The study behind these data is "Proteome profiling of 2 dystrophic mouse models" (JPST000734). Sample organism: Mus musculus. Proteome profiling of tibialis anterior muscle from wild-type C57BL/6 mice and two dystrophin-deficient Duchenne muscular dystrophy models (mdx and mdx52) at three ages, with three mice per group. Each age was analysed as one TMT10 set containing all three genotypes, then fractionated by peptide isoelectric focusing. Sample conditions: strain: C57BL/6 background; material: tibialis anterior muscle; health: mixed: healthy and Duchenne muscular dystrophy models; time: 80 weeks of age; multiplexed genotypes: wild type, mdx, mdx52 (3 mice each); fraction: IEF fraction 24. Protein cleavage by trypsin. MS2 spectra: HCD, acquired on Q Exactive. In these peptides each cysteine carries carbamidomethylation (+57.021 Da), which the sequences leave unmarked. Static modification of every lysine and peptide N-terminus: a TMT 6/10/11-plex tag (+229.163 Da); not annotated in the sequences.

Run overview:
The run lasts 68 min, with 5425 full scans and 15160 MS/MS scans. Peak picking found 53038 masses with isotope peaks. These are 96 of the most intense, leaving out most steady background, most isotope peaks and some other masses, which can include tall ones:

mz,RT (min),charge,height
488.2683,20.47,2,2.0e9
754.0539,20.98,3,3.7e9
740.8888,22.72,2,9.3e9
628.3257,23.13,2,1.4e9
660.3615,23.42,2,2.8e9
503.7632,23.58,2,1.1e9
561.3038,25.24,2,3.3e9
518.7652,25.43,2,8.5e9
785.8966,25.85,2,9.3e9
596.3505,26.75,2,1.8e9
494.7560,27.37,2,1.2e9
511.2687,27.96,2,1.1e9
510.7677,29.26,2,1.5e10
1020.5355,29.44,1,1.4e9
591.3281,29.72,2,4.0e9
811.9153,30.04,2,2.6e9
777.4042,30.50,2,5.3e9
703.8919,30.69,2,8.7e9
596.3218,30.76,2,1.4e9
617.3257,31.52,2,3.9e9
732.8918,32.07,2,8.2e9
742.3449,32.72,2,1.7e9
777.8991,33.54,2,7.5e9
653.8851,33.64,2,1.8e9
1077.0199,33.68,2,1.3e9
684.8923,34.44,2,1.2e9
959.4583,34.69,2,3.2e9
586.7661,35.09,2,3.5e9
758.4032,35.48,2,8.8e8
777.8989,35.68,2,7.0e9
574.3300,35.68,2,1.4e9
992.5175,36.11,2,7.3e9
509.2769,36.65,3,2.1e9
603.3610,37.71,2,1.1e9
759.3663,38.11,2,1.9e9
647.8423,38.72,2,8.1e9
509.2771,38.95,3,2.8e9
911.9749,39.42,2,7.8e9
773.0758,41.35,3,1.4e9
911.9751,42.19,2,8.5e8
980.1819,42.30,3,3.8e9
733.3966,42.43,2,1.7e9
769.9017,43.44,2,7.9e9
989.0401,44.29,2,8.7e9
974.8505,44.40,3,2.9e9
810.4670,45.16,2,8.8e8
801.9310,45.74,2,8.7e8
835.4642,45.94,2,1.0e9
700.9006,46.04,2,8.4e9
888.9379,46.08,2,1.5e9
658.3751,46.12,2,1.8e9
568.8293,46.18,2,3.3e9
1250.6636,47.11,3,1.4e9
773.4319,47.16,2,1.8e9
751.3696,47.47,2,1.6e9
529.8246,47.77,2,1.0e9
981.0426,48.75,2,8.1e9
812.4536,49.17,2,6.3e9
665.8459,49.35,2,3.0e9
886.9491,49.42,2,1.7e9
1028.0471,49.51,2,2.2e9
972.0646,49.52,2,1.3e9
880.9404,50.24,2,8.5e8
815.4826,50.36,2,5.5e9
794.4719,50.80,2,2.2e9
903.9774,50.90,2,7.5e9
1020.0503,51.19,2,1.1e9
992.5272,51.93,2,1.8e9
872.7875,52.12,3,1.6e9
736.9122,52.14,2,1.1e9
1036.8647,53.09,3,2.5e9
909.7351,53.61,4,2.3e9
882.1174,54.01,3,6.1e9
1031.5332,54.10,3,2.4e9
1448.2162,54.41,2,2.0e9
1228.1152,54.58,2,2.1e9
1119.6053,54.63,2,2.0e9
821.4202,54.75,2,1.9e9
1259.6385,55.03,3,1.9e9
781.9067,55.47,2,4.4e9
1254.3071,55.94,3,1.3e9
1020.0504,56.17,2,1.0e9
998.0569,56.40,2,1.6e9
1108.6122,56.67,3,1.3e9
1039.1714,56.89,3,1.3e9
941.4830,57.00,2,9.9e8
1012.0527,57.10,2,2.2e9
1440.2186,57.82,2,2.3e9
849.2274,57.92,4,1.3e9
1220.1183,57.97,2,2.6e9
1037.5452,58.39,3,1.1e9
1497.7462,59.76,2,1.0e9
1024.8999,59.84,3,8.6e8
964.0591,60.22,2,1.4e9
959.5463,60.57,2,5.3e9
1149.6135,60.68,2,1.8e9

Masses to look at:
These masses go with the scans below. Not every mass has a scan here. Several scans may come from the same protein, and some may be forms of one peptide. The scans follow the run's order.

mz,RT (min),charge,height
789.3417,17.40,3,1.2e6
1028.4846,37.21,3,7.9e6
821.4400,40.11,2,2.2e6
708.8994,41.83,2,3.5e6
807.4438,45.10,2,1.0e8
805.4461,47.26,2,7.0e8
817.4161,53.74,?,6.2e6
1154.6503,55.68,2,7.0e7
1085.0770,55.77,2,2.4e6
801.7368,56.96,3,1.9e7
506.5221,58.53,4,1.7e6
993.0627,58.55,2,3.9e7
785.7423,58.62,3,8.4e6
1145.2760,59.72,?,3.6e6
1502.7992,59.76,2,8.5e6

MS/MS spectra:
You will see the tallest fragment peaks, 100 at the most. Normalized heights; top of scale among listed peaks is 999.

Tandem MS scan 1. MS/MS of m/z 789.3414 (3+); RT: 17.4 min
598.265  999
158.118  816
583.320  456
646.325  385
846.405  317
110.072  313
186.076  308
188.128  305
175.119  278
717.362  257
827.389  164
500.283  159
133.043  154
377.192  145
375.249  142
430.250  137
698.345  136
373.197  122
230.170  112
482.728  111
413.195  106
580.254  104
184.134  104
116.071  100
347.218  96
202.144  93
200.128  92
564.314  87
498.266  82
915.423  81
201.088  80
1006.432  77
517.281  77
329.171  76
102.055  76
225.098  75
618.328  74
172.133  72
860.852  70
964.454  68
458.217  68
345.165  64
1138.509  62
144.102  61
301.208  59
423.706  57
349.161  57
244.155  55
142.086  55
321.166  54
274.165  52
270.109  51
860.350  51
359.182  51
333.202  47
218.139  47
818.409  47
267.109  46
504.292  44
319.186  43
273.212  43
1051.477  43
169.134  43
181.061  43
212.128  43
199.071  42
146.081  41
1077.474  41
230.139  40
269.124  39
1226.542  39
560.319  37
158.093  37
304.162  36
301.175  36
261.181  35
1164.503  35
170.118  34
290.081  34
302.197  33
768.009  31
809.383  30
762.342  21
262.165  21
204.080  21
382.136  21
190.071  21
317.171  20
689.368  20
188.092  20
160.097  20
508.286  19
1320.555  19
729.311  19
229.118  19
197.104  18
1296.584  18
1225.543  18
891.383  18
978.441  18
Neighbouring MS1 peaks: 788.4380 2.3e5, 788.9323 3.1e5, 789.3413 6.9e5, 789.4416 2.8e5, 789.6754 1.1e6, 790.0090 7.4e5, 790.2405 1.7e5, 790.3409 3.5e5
Fragment ions:
| m/z | ion |
|---|---|
| 175.119 | y1 +R |
| 304.162 | y2 +E |
| 500.283 | y4 +PV |
| 762.342 | y6 +DM(ox) |
| 891.383 | y7 +E |
| 860.852 | y15(2+) |
| 301.208 | b1 +A |
| 430.250 | b2 +E |
| 517.281 | b3 +S |
| 646.325 | b4 +E |
| 717.362 | b5 +A |
| 846.405 | b6 +E |
| 1006.432 | b7 +C |
| 1077.474 | b8 +A |
| 1164.503 | b9 +S |
| 860.350 | b14(2+) |
| 158.093 | y1-17 |
| 583.320 | y5-64 |
| 698.345 | y6-64 |
| 827.389 | y7-64 |
| 964.454 | y8-64 |
| 1051.477 | y9-64 |
| 1138.509 | y10-64 |
| 1225.543 | y11-64 |
| 1296.584 | y12-64 |
| 1320.555 | b11-18 |
| 729.311 | b12-18(2+) |
| 273.212 | a1 |
| 618.328 | a4 |
| 689.368 | a5 |
| 818.409 | a6 |
| 978.441 | a7 |
| 768.009 | precursor-64(3+) |
| 382.136 | internal HED |
| 102.055 | E immonium |
| 110.072 | H immonium |
| 133.043 | C(cam) immonium |
| 230.170 | cleaved tag |
Ranked matches:
#1 AESEAECASSSHEDM(ox)PVER (secure)
Protein: Retinoic acid receptor RXR-gamma (Rxrg, P28705)

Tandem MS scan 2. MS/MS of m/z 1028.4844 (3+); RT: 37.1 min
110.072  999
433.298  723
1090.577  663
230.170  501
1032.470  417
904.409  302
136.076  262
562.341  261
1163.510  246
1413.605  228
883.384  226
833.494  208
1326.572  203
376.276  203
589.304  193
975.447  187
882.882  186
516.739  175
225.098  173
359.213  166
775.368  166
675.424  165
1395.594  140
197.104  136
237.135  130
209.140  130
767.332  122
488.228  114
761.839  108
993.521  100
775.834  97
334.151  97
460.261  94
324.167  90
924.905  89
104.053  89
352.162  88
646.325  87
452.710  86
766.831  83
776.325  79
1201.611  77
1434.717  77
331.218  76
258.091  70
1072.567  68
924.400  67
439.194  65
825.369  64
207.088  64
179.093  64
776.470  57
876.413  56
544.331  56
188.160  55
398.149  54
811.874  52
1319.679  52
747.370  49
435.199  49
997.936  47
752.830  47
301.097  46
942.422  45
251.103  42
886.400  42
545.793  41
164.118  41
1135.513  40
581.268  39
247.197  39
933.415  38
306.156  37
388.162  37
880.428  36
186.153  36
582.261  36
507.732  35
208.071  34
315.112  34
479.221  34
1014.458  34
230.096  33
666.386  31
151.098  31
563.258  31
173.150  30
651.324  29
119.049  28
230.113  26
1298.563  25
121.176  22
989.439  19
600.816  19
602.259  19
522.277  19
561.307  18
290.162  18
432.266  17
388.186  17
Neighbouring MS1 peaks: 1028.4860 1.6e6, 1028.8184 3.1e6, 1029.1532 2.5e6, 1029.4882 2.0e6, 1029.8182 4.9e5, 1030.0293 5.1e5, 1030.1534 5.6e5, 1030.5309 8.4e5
Fragment ions:
| m/z | ion |
|---|---|
| 376.276 | y1 +K |
| 433.298 | y2 +G |
| 562.341 | y3 +E |
| 675.424 | y4 +L |
| 776.470 | y5 +T |
| 833.494 | y6 +G |
| 993.521 | y7 +C |
| 1090.577 | y8 +P |
| 545.793 | y8(2+) |
| 1319.679 | y10 +TQ |
| 1434.717 | y11 +D |
| 359.213 | b1 +E |
| 460.261 | b2 +T |
| 589.304 | b3 +E |
| 646.325 | b4 +G |
| 775.368 | b5 +E |
| 904.409 | b6 +E |
| 975.447 | b7 +A |
| 1032.470 | b8 +G |
| 1163.510 | b9 +M |
| 1326.572 | b10 +Y |
| 1413.605 | b11 +S |
| 775.834 | b12(2+) +H |
| 825.369 | b13(2+) +V |
| 882.882 | b14(2+) +D |
| 933.415 | b15(2+) +T |
| 544.331 | y3-18 |
| 1072.567 | y8-18 |
| 1201.611 | y9-17 |
| 600.816 | y9-18(2+) |
| 886.400 | b6-18 |
| 1014.458 | b8-18 |
| 1395.594 | b11-18 |
| 766.831 | b12-18(2+) |
| 924.400 | b15-18(2+) |
| 331.218 | a1 |
| 432.266 | a2 |
| 561.307 | a3 |
| 747.370 | a5 |
| 876.413 | a6 |
| 1135.513 | a9 |
| 197.104 | internal SH-28 |
| 207.088 | internal SH-18 |
| 209.140 | internal HV-28 |
| 225.098 | internal SH |
| 230.096 | internal PC-28 |
| 230.113 | internal TQ |
| 237.135 | internal HV |
| 251.103 | internal YS |
| 258.091 | internal PC |
| 306.156 | internal SHV-18 |
| 315.112 | internal PCG |
| 324.167 | internal SHV |
| 352.162 | internal HVD |
| 388.162 | internal YSH |
| 439.194 | internal SHVD |
| 104.053 | M immonium |
| 110.072 | H immonium |
| 136.076 | Y immonium |
| 230.170 | cleaved tag |
| 767.332 | b12-18(2+)+i |
| 883.384 | b14(2+)+i |
| 924.905 | b15-18(2+)+i |
Ranked matches:
#1 ETEGEEAGMYSHVDTQPCGTLEGK (secure)
Protein: Potassium voltage-gated channel subfamily A member 7 (Kcna7, Q17ST2)

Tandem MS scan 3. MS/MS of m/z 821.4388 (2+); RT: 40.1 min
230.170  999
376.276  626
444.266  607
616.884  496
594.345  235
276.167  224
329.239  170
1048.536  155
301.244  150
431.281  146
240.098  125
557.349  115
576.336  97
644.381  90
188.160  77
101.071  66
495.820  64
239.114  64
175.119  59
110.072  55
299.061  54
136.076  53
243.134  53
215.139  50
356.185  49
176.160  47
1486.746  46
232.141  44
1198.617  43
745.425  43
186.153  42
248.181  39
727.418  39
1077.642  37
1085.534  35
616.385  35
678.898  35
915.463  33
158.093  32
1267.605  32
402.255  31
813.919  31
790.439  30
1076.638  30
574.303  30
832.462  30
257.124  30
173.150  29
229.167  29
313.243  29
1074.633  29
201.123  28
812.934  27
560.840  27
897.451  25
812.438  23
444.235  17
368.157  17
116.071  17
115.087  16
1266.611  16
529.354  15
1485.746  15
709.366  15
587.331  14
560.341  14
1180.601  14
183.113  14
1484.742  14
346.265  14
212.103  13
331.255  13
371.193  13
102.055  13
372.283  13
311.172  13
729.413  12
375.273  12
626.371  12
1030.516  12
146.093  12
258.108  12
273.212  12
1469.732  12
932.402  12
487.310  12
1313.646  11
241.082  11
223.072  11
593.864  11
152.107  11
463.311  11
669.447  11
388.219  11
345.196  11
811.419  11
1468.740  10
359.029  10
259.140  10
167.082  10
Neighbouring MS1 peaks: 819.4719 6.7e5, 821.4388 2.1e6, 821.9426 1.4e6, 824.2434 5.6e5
Fragment ions:
| m/z | ion |
|---|---|
| 376.276 | y1 +K |
| 594.345 | y2 +W(diox) |
| 709.366 | y3 +D |
| 897.451 | y5 +ST |
| 1085.534 | y7 +ST |
| 1198.617 | y8 +L |
| 1313.646 | y9 +D |
| 329.239 | b1 +V |
| 444.266 | b2 +D |
| 557.349 | b3 +L |
| 644.381 | b4 +S |
| 745.425 | b5 +T |
| 832.462 | b6 +S |
| 1048.536 | b8 +TD |
| 1266.611 | b9 +W(diox) |
| 576.336 | y2-18 |
| 1180.601 | y8-18 |
| 626.371 | b4-18 |
| 727.418 | b5-18 |
| 1030.516 | b8-18 |
| 301.244 | a1 |
| 529.354 | a3 |
| 616.385 | a4 |
| 812.438 | precursor-18(2+) |
| 812.934 | precursor-17(2+) |
| 230.170 | cleaved tag |
Ranked matches:
#1 VDLSTSTDW(diox)K (probable)
Protein: ADP-ribose glycohydrolase MACROD1 (Macrod1, Q922B1)

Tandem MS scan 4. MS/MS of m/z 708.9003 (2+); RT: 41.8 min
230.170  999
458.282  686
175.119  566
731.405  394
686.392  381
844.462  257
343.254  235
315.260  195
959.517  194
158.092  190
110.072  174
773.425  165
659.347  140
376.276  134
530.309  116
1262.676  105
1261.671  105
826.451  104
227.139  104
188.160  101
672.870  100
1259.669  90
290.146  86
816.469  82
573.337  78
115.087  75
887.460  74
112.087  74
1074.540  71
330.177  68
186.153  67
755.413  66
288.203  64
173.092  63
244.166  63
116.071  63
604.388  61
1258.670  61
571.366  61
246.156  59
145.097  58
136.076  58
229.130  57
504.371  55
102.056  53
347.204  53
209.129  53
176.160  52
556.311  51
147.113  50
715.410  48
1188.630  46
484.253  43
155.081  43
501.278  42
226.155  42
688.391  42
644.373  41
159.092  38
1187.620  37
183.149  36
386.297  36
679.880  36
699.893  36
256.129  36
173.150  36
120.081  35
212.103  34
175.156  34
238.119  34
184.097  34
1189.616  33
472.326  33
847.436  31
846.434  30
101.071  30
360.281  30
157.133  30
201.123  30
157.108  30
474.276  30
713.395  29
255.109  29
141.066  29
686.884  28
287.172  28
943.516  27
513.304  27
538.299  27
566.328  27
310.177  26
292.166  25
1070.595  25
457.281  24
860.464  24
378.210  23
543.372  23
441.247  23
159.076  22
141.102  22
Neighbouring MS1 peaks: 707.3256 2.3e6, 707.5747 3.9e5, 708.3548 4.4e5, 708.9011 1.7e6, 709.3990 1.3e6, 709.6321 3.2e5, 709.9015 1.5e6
Fragment ions:
| m/z | ion |
|---|---|
| 175.119 | y1 +R |
| 246.156 | y2 +A |
| 347.204 | y3 +T |
| 573.337 | y5 +P(ox)I |
| 287.172 | y5(2+) |
| 644.373 | y6 +A |
| 731.405 | y7 +S |
| 846.434 | y8 +D |
| 959.517 | y9 +I |
| 1074.540 | y10 +D |
| 343.254 | b1 +L |
| 458.282 | b2 +D |
| 571.366 | b3 +I |
| 686.392 | b4 +D |
| 773.425 | b5 +S |
| 844.462 | b6 +A |
| 1070.595 | b8 +P(ox)I |
| 157.108 | y1-18 |
| 158.092 | y1-17 |
| 229.130 | y2-17 |
| 330.177 | y3-17 |
| 556.311 | y5-17 |
| 713.395 | y7-18 |
| 755.413 | b5-18 |
| 826.451 | b6-18 |
| 315.260 | a1 |
| 543.372 | a3 |
| 816.469 | a6 |
| 699.893 | precursor-18(2+) |
| 141.066 | internal SA-18 |
| 145.097 | internal TA-28 |
| 155.081 | internal TA-18 |
| 159.076 | internal SA |
| 173.092 | internal TA |
| 227.139 | internal P(ox)I |
| 112.087 | R-17 immonium |
| 230.170 | cleaved tag |
| 847.436 | y8+i |
Ranked matches:
#1 LDIDSAP(ox)ITAR (favoured)
Protein: Pyruvate kinase PKM (Pkm, P52480), if the peptide is right

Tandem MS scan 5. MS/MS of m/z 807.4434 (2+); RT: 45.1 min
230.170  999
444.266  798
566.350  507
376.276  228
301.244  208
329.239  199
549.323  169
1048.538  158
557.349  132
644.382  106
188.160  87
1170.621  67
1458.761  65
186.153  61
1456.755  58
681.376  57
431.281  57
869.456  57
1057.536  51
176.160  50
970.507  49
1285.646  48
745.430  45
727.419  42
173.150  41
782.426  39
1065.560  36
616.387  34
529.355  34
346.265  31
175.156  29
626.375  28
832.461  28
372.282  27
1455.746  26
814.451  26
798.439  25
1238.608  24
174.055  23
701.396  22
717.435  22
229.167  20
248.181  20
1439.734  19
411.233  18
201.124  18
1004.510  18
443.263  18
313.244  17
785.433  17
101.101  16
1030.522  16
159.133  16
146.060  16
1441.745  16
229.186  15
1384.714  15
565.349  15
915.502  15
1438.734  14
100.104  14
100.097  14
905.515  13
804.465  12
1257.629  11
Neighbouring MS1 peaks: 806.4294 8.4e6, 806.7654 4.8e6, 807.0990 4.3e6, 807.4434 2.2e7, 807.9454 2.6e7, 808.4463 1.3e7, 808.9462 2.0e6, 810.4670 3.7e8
Against scan 3, this peptide measures about 27.99 Da lighter. Recurring here: scan 3's b1, b2, b3, b4, b5, b6, b8 and y1. Moved by the same mass: scan 3's b9 to 1238.608, y2 to 566.350, y3 to 681.376, y5 to 869.456, y7 to 1057.536.
Fragment ions:
| m/z | ion |
|---|---|
| 376.276 | y1 +K |
| 566.350 | y2 +W(kyn) |
| 681.376 | y3 +D |
| 782.426 | y4 +T |
| 869.456 | y5 +S |
| 970.507 | y6 +T |
| 1057.536 | y7 +S |
| 1170.621 | y8 +L |
| 1285.646 | y9 +D |
| 329.239 | b1 +V |
| 444.266 | b2 +D |
| 557.349 | b3 +L |
| 644.382 | b4 +S |
| 745.430 | b5 +T |
| 832.461 | b6 +S |
| 1048.538 | b8 +TD |
| 1238.608 | b9 +W(kyn) |
| 549.323 | y2-17 |
| 626.375 | b4-18 |
| 727.419 | b5-18 |
| 814.451 | b6-18 |
| 915.502 | b7-18 |
| 1030.522 | b8-18 |
| 301.244 | a1 |
| 529.355 | a3 |
| 616.387 | a4 |
| 717.435 | a5 |
| 804.465 | a6 |
| 798.439 | precursor-18(2+) |
| 201.124 | internal LS |
| 230.170 | cleaved tag |
Ranked matches:
#1 VDLSTSTDW(kyn)K (probable)
Protein: ADP-ribose glycohydrolase MACROD1 (Macrod1, Q922B1)

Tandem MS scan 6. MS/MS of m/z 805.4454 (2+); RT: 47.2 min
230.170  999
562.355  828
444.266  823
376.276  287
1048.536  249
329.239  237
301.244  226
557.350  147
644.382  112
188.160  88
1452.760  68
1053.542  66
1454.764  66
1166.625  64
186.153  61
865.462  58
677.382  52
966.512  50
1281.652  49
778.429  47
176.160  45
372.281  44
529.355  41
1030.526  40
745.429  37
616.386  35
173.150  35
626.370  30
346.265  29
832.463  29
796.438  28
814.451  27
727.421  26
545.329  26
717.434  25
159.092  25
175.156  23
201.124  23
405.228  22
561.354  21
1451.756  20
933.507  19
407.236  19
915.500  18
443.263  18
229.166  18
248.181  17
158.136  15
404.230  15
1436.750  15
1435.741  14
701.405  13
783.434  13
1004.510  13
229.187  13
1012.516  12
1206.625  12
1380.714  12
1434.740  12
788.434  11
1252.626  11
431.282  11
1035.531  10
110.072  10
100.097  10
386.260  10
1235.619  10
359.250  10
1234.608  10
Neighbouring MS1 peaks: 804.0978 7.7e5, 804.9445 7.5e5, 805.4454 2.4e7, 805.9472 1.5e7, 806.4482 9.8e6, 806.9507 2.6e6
Relative to scan 5, the neutral mass is about 4.00 Da lighter. Recurring here: that scan's b1, b2, b3, b4, b5, b6, b8 and y1. Moved by the same mass: scan 5's b9 to 1234.608, y2 to 562.355, y3 to 677.382, y4 to 778.429, y5 to 865.462.
Fragment ions:
| m/z | ion |
|---|---|
| 376.276 | y1 +K |
| 562.355 | y2 +W |
| 677.382 | y3 +D |
| 778.429 | y4 +T |
| 865.462 | y5 +S |
| 966.512 | y6 +T |
| 1053.542 | y7 +S |
| 1166.625 | y8 +L |
| 1281.652 | y9 +D |
| 329.239 | b1 +V |
| 444.266 | b2 +D |
| 557.350 | b3 +L |
| 644.382 | b4 +S |
| 745.429 | b5 +T |
| 832.463 | b6 +S |
| 933.507 | b7 +T |
| 1048.536 | b8 +D |
| 1234.608 | b9 +W |
| 359.250 | y1-17 |
| 545.329 | y2-17 |
| 1035.531 | y7-18 |
| 626.370 | b4-18 |
| 727.421 | b5-18 |
| 814.451 | b6-18 |
| 915.500 | b7-18 |
| 1030.526 | b8-18 |
| 301.244 | a1 |
| 529.355 | a3 |
| 616.386 | a4 |
| 717.434 | a5 |
| 1206.625 | a9 |
| 796.438 | precursor-18(2+) |
| 201.124 | internal LS |
| 159.092 | W immonium |
| 230.170 | cleaved tag |
| 1235.619 | b9+i |
Ranked matches:
#1 VDLSTSTDWK (secure)
Protein: ADP-ribose glycohydrolase MACROD1 (Macrod1, Q922B1)

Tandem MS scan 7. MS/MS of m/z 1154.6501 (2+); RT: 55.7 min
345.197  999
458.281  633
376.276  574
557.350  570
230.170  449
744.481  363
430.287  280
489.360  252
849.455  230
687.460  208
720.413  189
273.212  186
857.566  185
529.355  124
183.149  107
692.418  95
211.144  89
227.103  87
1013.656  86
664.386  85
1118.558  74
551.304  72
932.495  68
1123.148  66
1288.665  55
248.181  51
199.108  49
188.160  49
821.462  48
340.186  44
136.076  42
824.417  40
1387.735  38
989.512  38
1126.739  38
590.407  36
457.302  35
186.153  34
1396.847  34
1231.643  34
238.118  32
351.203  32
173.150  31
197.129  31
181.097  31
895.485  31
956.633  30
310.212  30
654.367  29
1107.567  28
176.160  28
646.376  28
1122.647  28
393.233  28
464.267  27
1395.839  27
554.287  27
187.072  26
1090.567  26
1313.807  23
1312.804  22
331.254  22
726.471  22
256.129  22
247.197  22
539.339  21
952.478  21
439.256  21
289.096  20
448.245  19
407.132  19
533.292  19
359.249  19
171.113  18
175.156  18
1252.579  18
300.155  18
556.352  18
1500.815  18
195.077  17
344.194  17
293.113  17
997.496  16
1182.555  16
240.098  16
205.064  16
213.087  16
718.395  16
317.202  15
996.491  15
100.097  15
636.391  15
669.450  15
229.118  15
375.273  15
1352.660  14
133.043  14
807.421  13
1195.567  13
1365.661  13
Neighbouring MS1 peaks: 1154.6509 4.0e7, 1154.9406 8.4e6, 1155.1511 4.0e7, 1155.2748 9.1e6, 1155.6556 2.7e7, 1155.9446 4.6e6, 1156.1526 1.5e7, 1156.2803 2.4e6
Fragment ions:
| m/z | ion |
|---|---|
| 376.276 | y1 +K |
| 489.360 | y2 +I |
| 590.407 | y3 +T |
| 687.460 | y4 +P |
| 744.481 | y5 +G |
| 857.566 | y6 +L |
| 956.633 | y7 +V |
| 1013.656 | y8 +G |
| 1126.739 | y9 +L |
| 1312.804 | y11 +GE |
| 345.197 | b1 +D |
| 458.281 | b2 +I |
| 557.350 | b3 +V |
| 720.413 | b4 +Y |
| 849.455 | b5 +E |
| 996.491 | b6 +M(ox) |
| 1182.555 | b8 +GE |
| 1352.660 | b10 +LG |
| 359.249 | y1-17 |
| 669.450 | y4-18 |
| 726.471 | y5-18 |
| 1395.839 | y12-64 |
| 539.339 | b3-18 |
| 932.495 | b6-64 |
| 989.512 | b7-64 |
| 1118.558 | b8-64 |
| 1231.643 | b9-64 |
| 1288.665 | b10-64 |
| 1387.735 | b11-64 |
| 1500.815 | b12-64 |
| 317.202 | a1 |
| 430.287 | a2 |
| 529.355 | a3 |
| 692.418 | a4 |
| 821.462 | a5 |
| 1122.647 | precursor-64(2+) |
| 171.113 | internal LG |
| 181.097 | internal PT-18 |
| 187.072 | internal GE |
| 199.108 | internal PT |
| 205.064 | internal M(ox)G |
| 238.118 | internal GPT-18 |
| 256.129 | internal GPT |
| 293.113 | internal YE |
| 300.155 | internal GEL |
| 136.076 | Y immonium |
| 230.170 | cleaved tag |
| 997.496 | b6+i |
| 1123.148 | precursor-64(2+)+i |
| 1313.807 | y11+i |
| 1396.847 | y12-64+i |
Ranked matches:
#1 DIVYEM(ox)GELGVLGPTIK (secure)
Protein: Glutaryl-CoA dehydrogenase, mitochondrial (Gcdh, Q60759)

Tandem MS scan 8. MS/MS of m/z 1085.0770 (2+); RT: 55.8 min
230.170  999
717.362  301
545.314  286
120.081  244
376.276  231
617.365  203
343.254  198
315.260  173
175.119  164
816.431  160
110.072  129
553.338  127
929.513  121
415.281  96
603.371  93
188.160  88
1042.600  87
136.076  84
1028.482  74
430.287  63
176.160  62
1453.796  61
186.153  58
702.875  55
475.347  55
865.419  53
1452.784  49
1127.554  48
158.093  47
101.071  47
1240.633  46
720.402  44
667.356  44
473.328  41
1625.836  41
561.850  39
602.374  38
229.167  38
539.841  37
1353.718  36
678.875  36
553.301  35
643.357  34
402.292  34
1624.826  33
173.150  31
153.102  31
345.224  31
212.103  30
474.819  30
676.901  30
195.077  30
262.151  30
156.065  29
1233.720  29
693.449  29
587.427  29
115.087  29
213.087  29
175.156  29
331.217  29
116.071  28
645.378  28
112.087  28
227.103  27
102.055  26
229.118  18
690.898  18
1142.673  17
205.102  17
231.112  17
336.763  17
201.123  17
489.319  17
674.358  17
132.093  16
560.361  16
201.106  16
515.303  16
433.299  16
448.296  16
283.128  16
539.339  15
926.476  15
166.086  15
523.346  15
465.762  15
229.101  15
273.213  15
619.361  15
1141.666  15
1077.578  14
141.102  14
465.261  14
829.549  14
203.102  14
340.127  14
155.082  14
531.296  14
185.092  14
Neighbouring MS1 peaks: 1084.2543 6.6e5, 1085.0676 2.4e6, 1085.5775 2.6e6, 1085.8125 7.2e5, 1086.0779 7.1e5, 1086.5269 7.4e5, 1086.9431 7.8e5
Fragment ions:
| m/z | ion |
|---|---|
| 175.119 | y1 +R |
| 262.151 | y2 +S |
| 865.419 | y8 |
| 1028.482 | y9 +Y |
| 1127.554 | y10 +V |
| 1240.633 | y11 +L |
| 1353.718 | y12 +I |
| 1452.784 | y13 +V |
| 1624.826 | y15 +GD |
| 343.254 | b1 +I |
| 430.287 | b2 +S |
| 545.314 | b3 +D |
| 717.362 | b5 +GD |
| 816.431 | b6 +V |
| 929.513 | b7 +I |
| 1042.600 | b8 +L |
| 1141.666 | b9 +V |
| 158.093 | y1-17 |
| 315.260 | a1 |
| 402.292 | a2 |
| 112.087 | R-17 immonium |
| 136.076 | Y immonium |
| 230.170 | cleaved tag |
| 1142.673 | b9+i |
| 1453.796 | y13+i |
| 1625.836 | y15+i |
Ranked matches:
#1 ISDGDVILVYGCSSLVSR (secure)
Protein: Translation initiation factor eIF2B subunit delta (Eif2b4, Q61749)

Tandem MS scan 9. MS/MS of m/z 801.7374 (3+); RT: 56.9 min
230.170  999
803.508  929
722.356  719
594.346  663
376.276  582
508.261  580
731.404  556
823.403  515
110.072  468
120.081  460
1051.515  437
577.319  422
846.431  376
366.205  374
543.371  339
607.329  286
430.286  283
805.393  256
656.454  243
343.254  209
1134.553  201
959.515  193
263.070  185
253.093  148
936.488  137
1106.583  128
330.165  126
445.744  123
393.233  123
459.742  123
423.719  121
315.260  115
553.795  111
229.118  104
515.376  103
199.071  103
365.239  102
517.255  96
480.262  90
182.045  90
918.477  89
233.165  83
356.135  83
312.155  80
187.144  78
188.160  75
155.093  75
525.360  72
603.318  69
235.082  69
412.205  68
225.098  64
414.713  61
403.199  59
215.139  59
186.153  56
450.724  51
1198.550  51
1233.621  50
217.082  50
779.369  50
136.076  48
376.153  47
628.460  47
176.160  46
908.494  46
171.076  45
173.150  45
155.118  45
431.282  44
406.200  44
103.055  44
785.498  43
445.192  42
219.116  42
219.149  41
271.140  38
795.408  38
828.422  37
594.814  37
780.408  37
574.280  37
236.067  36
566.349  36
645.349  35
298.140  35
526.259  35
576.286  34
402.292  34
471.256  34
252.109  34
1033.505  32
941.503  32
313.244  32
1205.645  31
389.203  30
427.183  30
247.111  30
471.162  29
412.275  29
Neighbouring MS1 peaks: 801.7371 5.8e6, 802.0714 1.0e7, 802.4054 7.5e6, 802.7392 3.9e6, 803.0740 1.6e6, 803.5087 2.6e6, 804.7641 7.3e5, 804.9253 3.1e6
Fragment ions:
| m/z | ion |
|---|---|
| 376.276 | y1 +K |
| 594.346 | y2 +W(diox) |
| 731.404 | y3 +H |
| 366.205 | y3(2+) |
| 846.431 | y4 +D |
| 423.719 | y4(2+) |
| 959.515 | y5 +L |
| 480.262 | y5(2+) |
| 1106.583 | y6 +F |
| 553.795 | y6(2+) |
| 1205.645 | y7 +V |
| 393.233 | b1 +Y |
| 508.261 | b2 +D |
| 607.329 | b3 +V |
| 722.356 | b4 +D |
| 823.403 | b5 +T |
| 936.488 | b6 +L |
| 1051.515 | b7 +D |
| 1198.550 | b8 +M(ox) |
| 577.319 | y2-17 |
| 828.422 | y4-18 |
| 414.713 | y4-18(2+) |
| 941.503 | y5-18 |
| 471.256 | y5-18(2+) |
| 594.814 | y7-17(2+) |
| 805.393 | b5-18 |
| 918.477 | b6-18 |
| 1033.505 | b7-18 |
| 1134.553 | b8-64 |
| 1233.621 | b9-64 |
| 365.239 | a1 |
| 795.408 | a5 |
| 908.494 | a6 |
| 780.408 | precursor-64(3+) |
| 187.144 | internal TL-28 |
| 199.071 | internal DT-18 |
| 215.139 | internal TL |
| 217.082 | internal DT |
| 219.116 | internal M(ox)V-28 |
| 225.098 | internal DH-28 |
| 229.118 | internal LD |
| 247.111 | internal M(ox)V |
| 253.093 | internal DH |
| 263.070 | internal DM(ox) |
| 312.155 | internal DTL-18 |
| 330.165 | internal DTL |
| 356.135 | internal HW(diox) |
| 376.153 | internal LDM(ox) |
| 445.192 | internal DTLD |
| 471.162 | internal DHW(diox) |
| 110.072 | H immonium |
| 120.081 | F immonium |
| 136.076 | Y immonium |
| 230.170 | cleaved tag |
Ranked matches:
#1 YDVDTLDM(ox)VFLDHW(diox)K (probable)
Protein: Catechol O-methyltransferase (Comt, O88587)

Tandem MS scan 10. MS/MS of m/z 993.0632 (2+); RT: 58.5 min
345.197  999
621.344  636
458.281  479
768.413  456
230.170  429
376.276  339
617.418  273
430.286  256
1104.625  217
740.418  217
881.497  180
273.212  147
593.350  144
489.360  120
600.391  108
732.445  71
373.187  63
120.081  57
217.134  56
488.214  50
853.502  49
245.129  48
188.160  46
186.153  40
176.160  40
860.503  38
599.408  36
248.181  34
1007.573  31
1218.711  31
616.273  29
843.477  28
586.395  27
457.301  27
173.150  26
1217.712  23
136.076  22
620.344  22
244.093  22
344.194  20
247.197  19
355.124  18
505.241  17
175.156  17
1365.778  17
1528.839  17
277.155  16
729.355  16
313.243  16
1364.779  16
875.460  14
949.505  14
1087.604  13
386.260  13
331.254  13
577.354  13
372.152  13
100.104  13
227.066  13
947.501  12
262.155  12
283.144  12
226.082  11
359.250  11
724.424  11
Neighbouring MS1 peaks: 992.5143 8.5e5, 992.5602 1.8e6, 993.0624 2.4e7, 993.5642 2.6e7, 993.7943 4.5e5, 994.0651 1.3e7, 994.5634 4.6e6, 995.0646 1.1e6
Fragment ions:
| m/z | ion |
|---|---|
| 376.276 | y1 +K |
| 489.360 | y2 +L |
| 617.418 | y3 +Q |
| 732.445 | y4 +D |
| 860.503 | y5 +Q |
| 1007.573 | y6 +F |
| 1104.625 | y7 +P |
| 1217.712 | y8 +L |
| 1364.779 | y9 +F |
| 345.197 | b1 +D |
| 458.281 | b2 +I |
| 621.344 | b3 +Y |
| 768.413 | b4 +F |
| 881.497 | b5 +L |
| 359.250 | y1-17 |
| 599.408 | y3-18 |
| 600.391 | y3-17 |
| 843.477 | y5-17 |
| 1087.604 | y7-17 |
| 430.286 | a2 |
| 593.350 | a3 |
| 740.418 | a4 |
| 853.502 | a5 |
| 217.134 | internal PF-28 |
| 244.093 | internal QD |
| 245.129 | internal PF |
| 277.155 | internal IY |
| 372.152 | internal QDQ |
| 373.187 | internal PFQ |
| 488.214 | internal PFQD |
| 616.273 | internal PFQDQ |
| 729.355 | internal PFQDQL |
| 120.081 | F immonium |
| 136.076 | Y immonium |
| 230.170 | cleaved tag |
| 1218.711 | y8+i |
| 1365.778 | y9+i |
Ranked matches:
#1 DIYFLPFQDQLK (secure)
Protein: von Willebrand factor A domain-containing protein 8 (Vwa8, Q8CC88)

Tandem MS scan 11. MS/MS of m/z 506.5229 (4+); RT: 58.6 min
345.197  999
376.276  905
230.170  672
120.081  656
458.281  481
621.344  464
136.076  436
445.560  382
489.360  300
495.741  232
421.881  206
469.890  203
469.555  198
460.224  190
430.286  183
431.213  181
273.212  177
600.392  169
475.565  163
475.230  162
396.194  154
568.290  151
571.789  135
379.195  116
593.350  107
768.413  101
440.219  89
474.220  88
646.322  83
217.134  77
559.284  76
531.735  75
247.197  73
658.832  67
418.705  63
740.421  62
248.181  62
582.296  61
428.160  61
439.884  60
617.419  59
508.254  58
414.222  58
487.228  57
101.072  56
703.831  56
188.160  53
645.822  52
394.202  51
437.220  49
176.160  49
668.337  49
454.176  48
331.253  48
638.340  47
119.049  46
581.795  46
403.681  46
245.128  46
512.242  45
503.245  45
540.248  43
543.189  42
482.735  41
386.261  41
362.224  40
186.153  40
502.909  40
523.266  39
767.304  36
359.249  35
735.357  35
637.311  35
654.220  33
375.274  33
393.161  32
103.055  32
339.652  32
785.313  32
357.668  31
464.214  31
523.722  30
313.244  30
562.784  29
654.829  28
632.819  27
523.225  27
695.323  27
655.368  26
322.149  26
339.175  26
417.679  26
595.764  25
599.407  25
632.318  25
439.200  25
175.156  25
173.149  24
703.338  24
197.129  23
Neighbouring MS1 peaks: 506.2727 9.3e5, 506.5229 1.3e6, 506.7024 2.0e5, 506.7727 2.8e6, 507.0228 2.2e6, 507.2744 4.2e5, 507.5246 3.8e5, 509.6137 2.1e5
Compared with scan 10, the neutral mass is about 37.95 Da heavier. Recurring here: that scan's b1, b2, b3, b4, y1, y2 and y3.
Fragment ions:
| m/z | ion |
|---|---|
| 376.276 | y1 +K |
| 489.360 | y2 +L |
| 617.419 | y3 +Q |
| 523.266 | y6(2+) +FQD(k) |
| 571.789 | y7(2+) +P |
| 345.197 | b1 +D |
| 458.281 | b2 +I |
| 621.344 | b3 +Y |
| 768.413 | b4 +F |
| 359.249 | y1-17 |
| 599.407 | y3-18 |
| 600.392 | y3-17 |
| 562.784 | y7-18(2+) |
| 430.286 | a2 |
| 593.350 | a3 |
| 740.421 | a4 |
| 217.134 | internal PF-28 |
| 245.128 | internal PF |
| 101.072 | Q immonium |
| 120.081 | F immonium |
| 136.076 | Y immonium |
| 230.170 | cleaved tag |
Ranked matches:
#1 DIYFLPFQDQLK, carrying a potassium ion in place of a proton (+37.956 Da) at an undetermined site (probable)
Protein: von Willebrand factor A domain-containing protein 8 (Vwa8, Q8CC88)

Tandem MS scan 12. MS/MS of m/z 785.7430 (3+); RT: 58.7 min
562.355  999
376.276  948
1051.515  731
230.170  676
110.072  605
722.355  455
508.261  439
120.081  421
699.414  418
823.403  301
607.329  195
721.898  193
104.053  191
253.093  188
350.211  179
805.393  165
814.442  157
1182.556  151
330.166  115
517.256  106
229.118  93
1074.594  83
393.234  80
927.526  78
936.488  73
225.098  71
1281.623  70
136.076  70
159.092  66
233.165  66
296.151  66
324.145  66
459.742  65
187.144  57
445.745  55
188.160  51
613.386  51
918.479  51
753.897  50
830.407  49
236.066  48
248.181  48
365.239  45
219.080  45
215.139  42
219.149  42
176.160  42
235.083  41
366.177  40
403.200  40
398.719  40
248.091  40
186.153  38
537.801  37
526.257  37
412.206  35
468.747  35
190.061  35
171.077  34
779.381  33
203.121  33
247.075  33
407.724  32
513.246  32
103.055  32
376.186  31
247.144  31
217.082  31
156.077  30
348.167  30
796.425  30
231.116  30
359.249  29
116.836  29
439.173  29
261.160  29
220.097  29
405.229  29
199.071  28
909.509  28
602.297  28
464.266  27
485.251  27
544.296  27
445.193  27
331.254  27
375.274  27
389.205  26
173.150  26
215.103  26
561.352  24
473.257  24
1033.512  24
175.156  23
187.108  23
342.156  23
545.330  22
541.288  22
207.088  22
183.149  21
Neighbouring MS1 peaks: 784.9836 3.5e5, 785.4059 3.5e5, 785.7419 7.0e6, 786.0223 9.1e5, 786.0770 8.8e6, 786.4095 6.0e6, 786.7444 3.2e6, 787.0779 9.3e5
Relative to scan 9, the neutral mass is about 47.98 Da lighter. Shared peaks include scan 9's b1, b2, b3, b4, b5, b6, b7 and y1.
Fragment ions:
| m/z | ion |
|---|---|
| 376.276 | y1 +K |
| 562.355 | y2 +W |
| 699.414 | y3 +H |
| 350.211 | y3(2+) |
| 814.442 | y4 +D |
| 407.724 | y4(2+) |
| 927.526 | y5 +L |
| 464.266 | y5(2+) |
| 1074.594 | y6 +F |
| 537.801 | y6(2+) |
| 393.234 | b1 +Y |
| 508.261 | b2 +D |
| 607.329 | b3 +V |
| 722.355 | b4 +D |
| 823.403 | b5 +T |
| 936.488 | b6 +L |
| 1051.515 | b7 +D |
| 1182.556 | b8 +M |
| 1281.623 | b9 +V |
| 359.249 | y1-17 |
| 545.330 | y2-17 |
| 796.425 | y4-18 |
| 398.719 | y4-18(2+) |
| 909.509 | y5-18 |
| 805.393 | b5-18 |
| 918.479 | b6-18 |
| 1033.512 | b7-18 |
| 365.239 | a1 |
| 187.108 | internal DV-28 |
| 187.144 | internal TL-28 |
| 199.071 | internal DT-18 |
| 203.121 | internal MV-28 |
| 215.103 | internal DV |
| 215.139 | internal TL |
| 217.082 | internal DT |
| 219.080 | internal DM-28 |
| 219.149 | internal VF-28 |
| 225.098 | internal DH-28 |
| 229.118 | internal LD |
| 231.116 | internal MV |
| 233.165 | internal FL-28 |
| 247.075 | internal DM |
| 247.144 | internal VF |
| 253.093 | internal DH |
| 261.160 | internal FL |
| 296.151 | internal HW-28 |
| 324.145 | internal HW |
| 330.166 | internal DTL |
| 366.177 | internal LDH |
| 376.186 | internal FLD |
| 439.173 | internal DHW |
| 445.193 | internal DTLD |
| 513.246 | internal FLDH |
| 104.053 | M immonium |
| 110.072 | H immonium |
| 120.081 | F immonium |
| 136.076 | Y immonium |
| 159.092 | W immonium |
| 230.170 | cleaved tag |
Ranked matches:
#1 YDVDTLDMVFLDHWK (secure)
Protein: Catechol O-methyltransferase (Comt, O88587)

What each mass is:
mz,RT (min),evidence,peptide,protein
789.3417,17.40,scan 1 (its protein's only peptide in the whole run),AESEAECASSSHEDM(ox)PVER,Rxrg (rests on one peptide)
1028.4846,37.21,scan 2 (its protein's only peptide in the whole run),ETEGEEAGMYSHVDTQPCGTLEGK,Kcna7 (rests on one peptide)
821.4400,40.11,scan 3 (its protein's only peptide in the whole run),VDLSTSTDW(diox)K,Macrod1 (rests on one peptide)
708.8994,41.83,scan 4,LDIDSAP(ox)ITAR (uncertain),"Pkm, if the peptide is right"
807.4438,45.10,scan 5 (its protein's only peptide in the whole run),VDLSTSTDW(kyn)K,Macrod1 (rests on one peptide)
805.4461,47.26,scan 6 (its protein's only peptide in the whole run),VDLSTSTDWK,Macrod1 (rests on one peptide)
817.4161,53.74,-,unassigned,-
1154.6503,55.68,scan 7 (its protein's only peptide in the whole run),DIVYEM(ox)GELGVLGPTIK,Gcdh (rests on one peptide)
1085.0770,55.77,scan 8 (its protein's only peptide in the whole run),ISDGDVILVYGCSSLVSR,Eif2b4 (rests on one peptide)
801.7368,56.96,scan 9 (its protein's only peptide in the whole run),YDVDTLDM(ox)VFLDHW(diox)K,Comt (rests on one peptide)
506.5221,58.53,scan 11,DIYFLPFQDQLK + a potassium ion in place of a proton (+37.956 Da) (site open),Vwa8
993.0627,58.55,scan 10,DIYFLPFQDQLK,Vwa8
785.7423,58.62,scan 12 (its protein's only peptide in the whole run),YDVDTLDMVFLDHWK,Comt (rests on one peptide)
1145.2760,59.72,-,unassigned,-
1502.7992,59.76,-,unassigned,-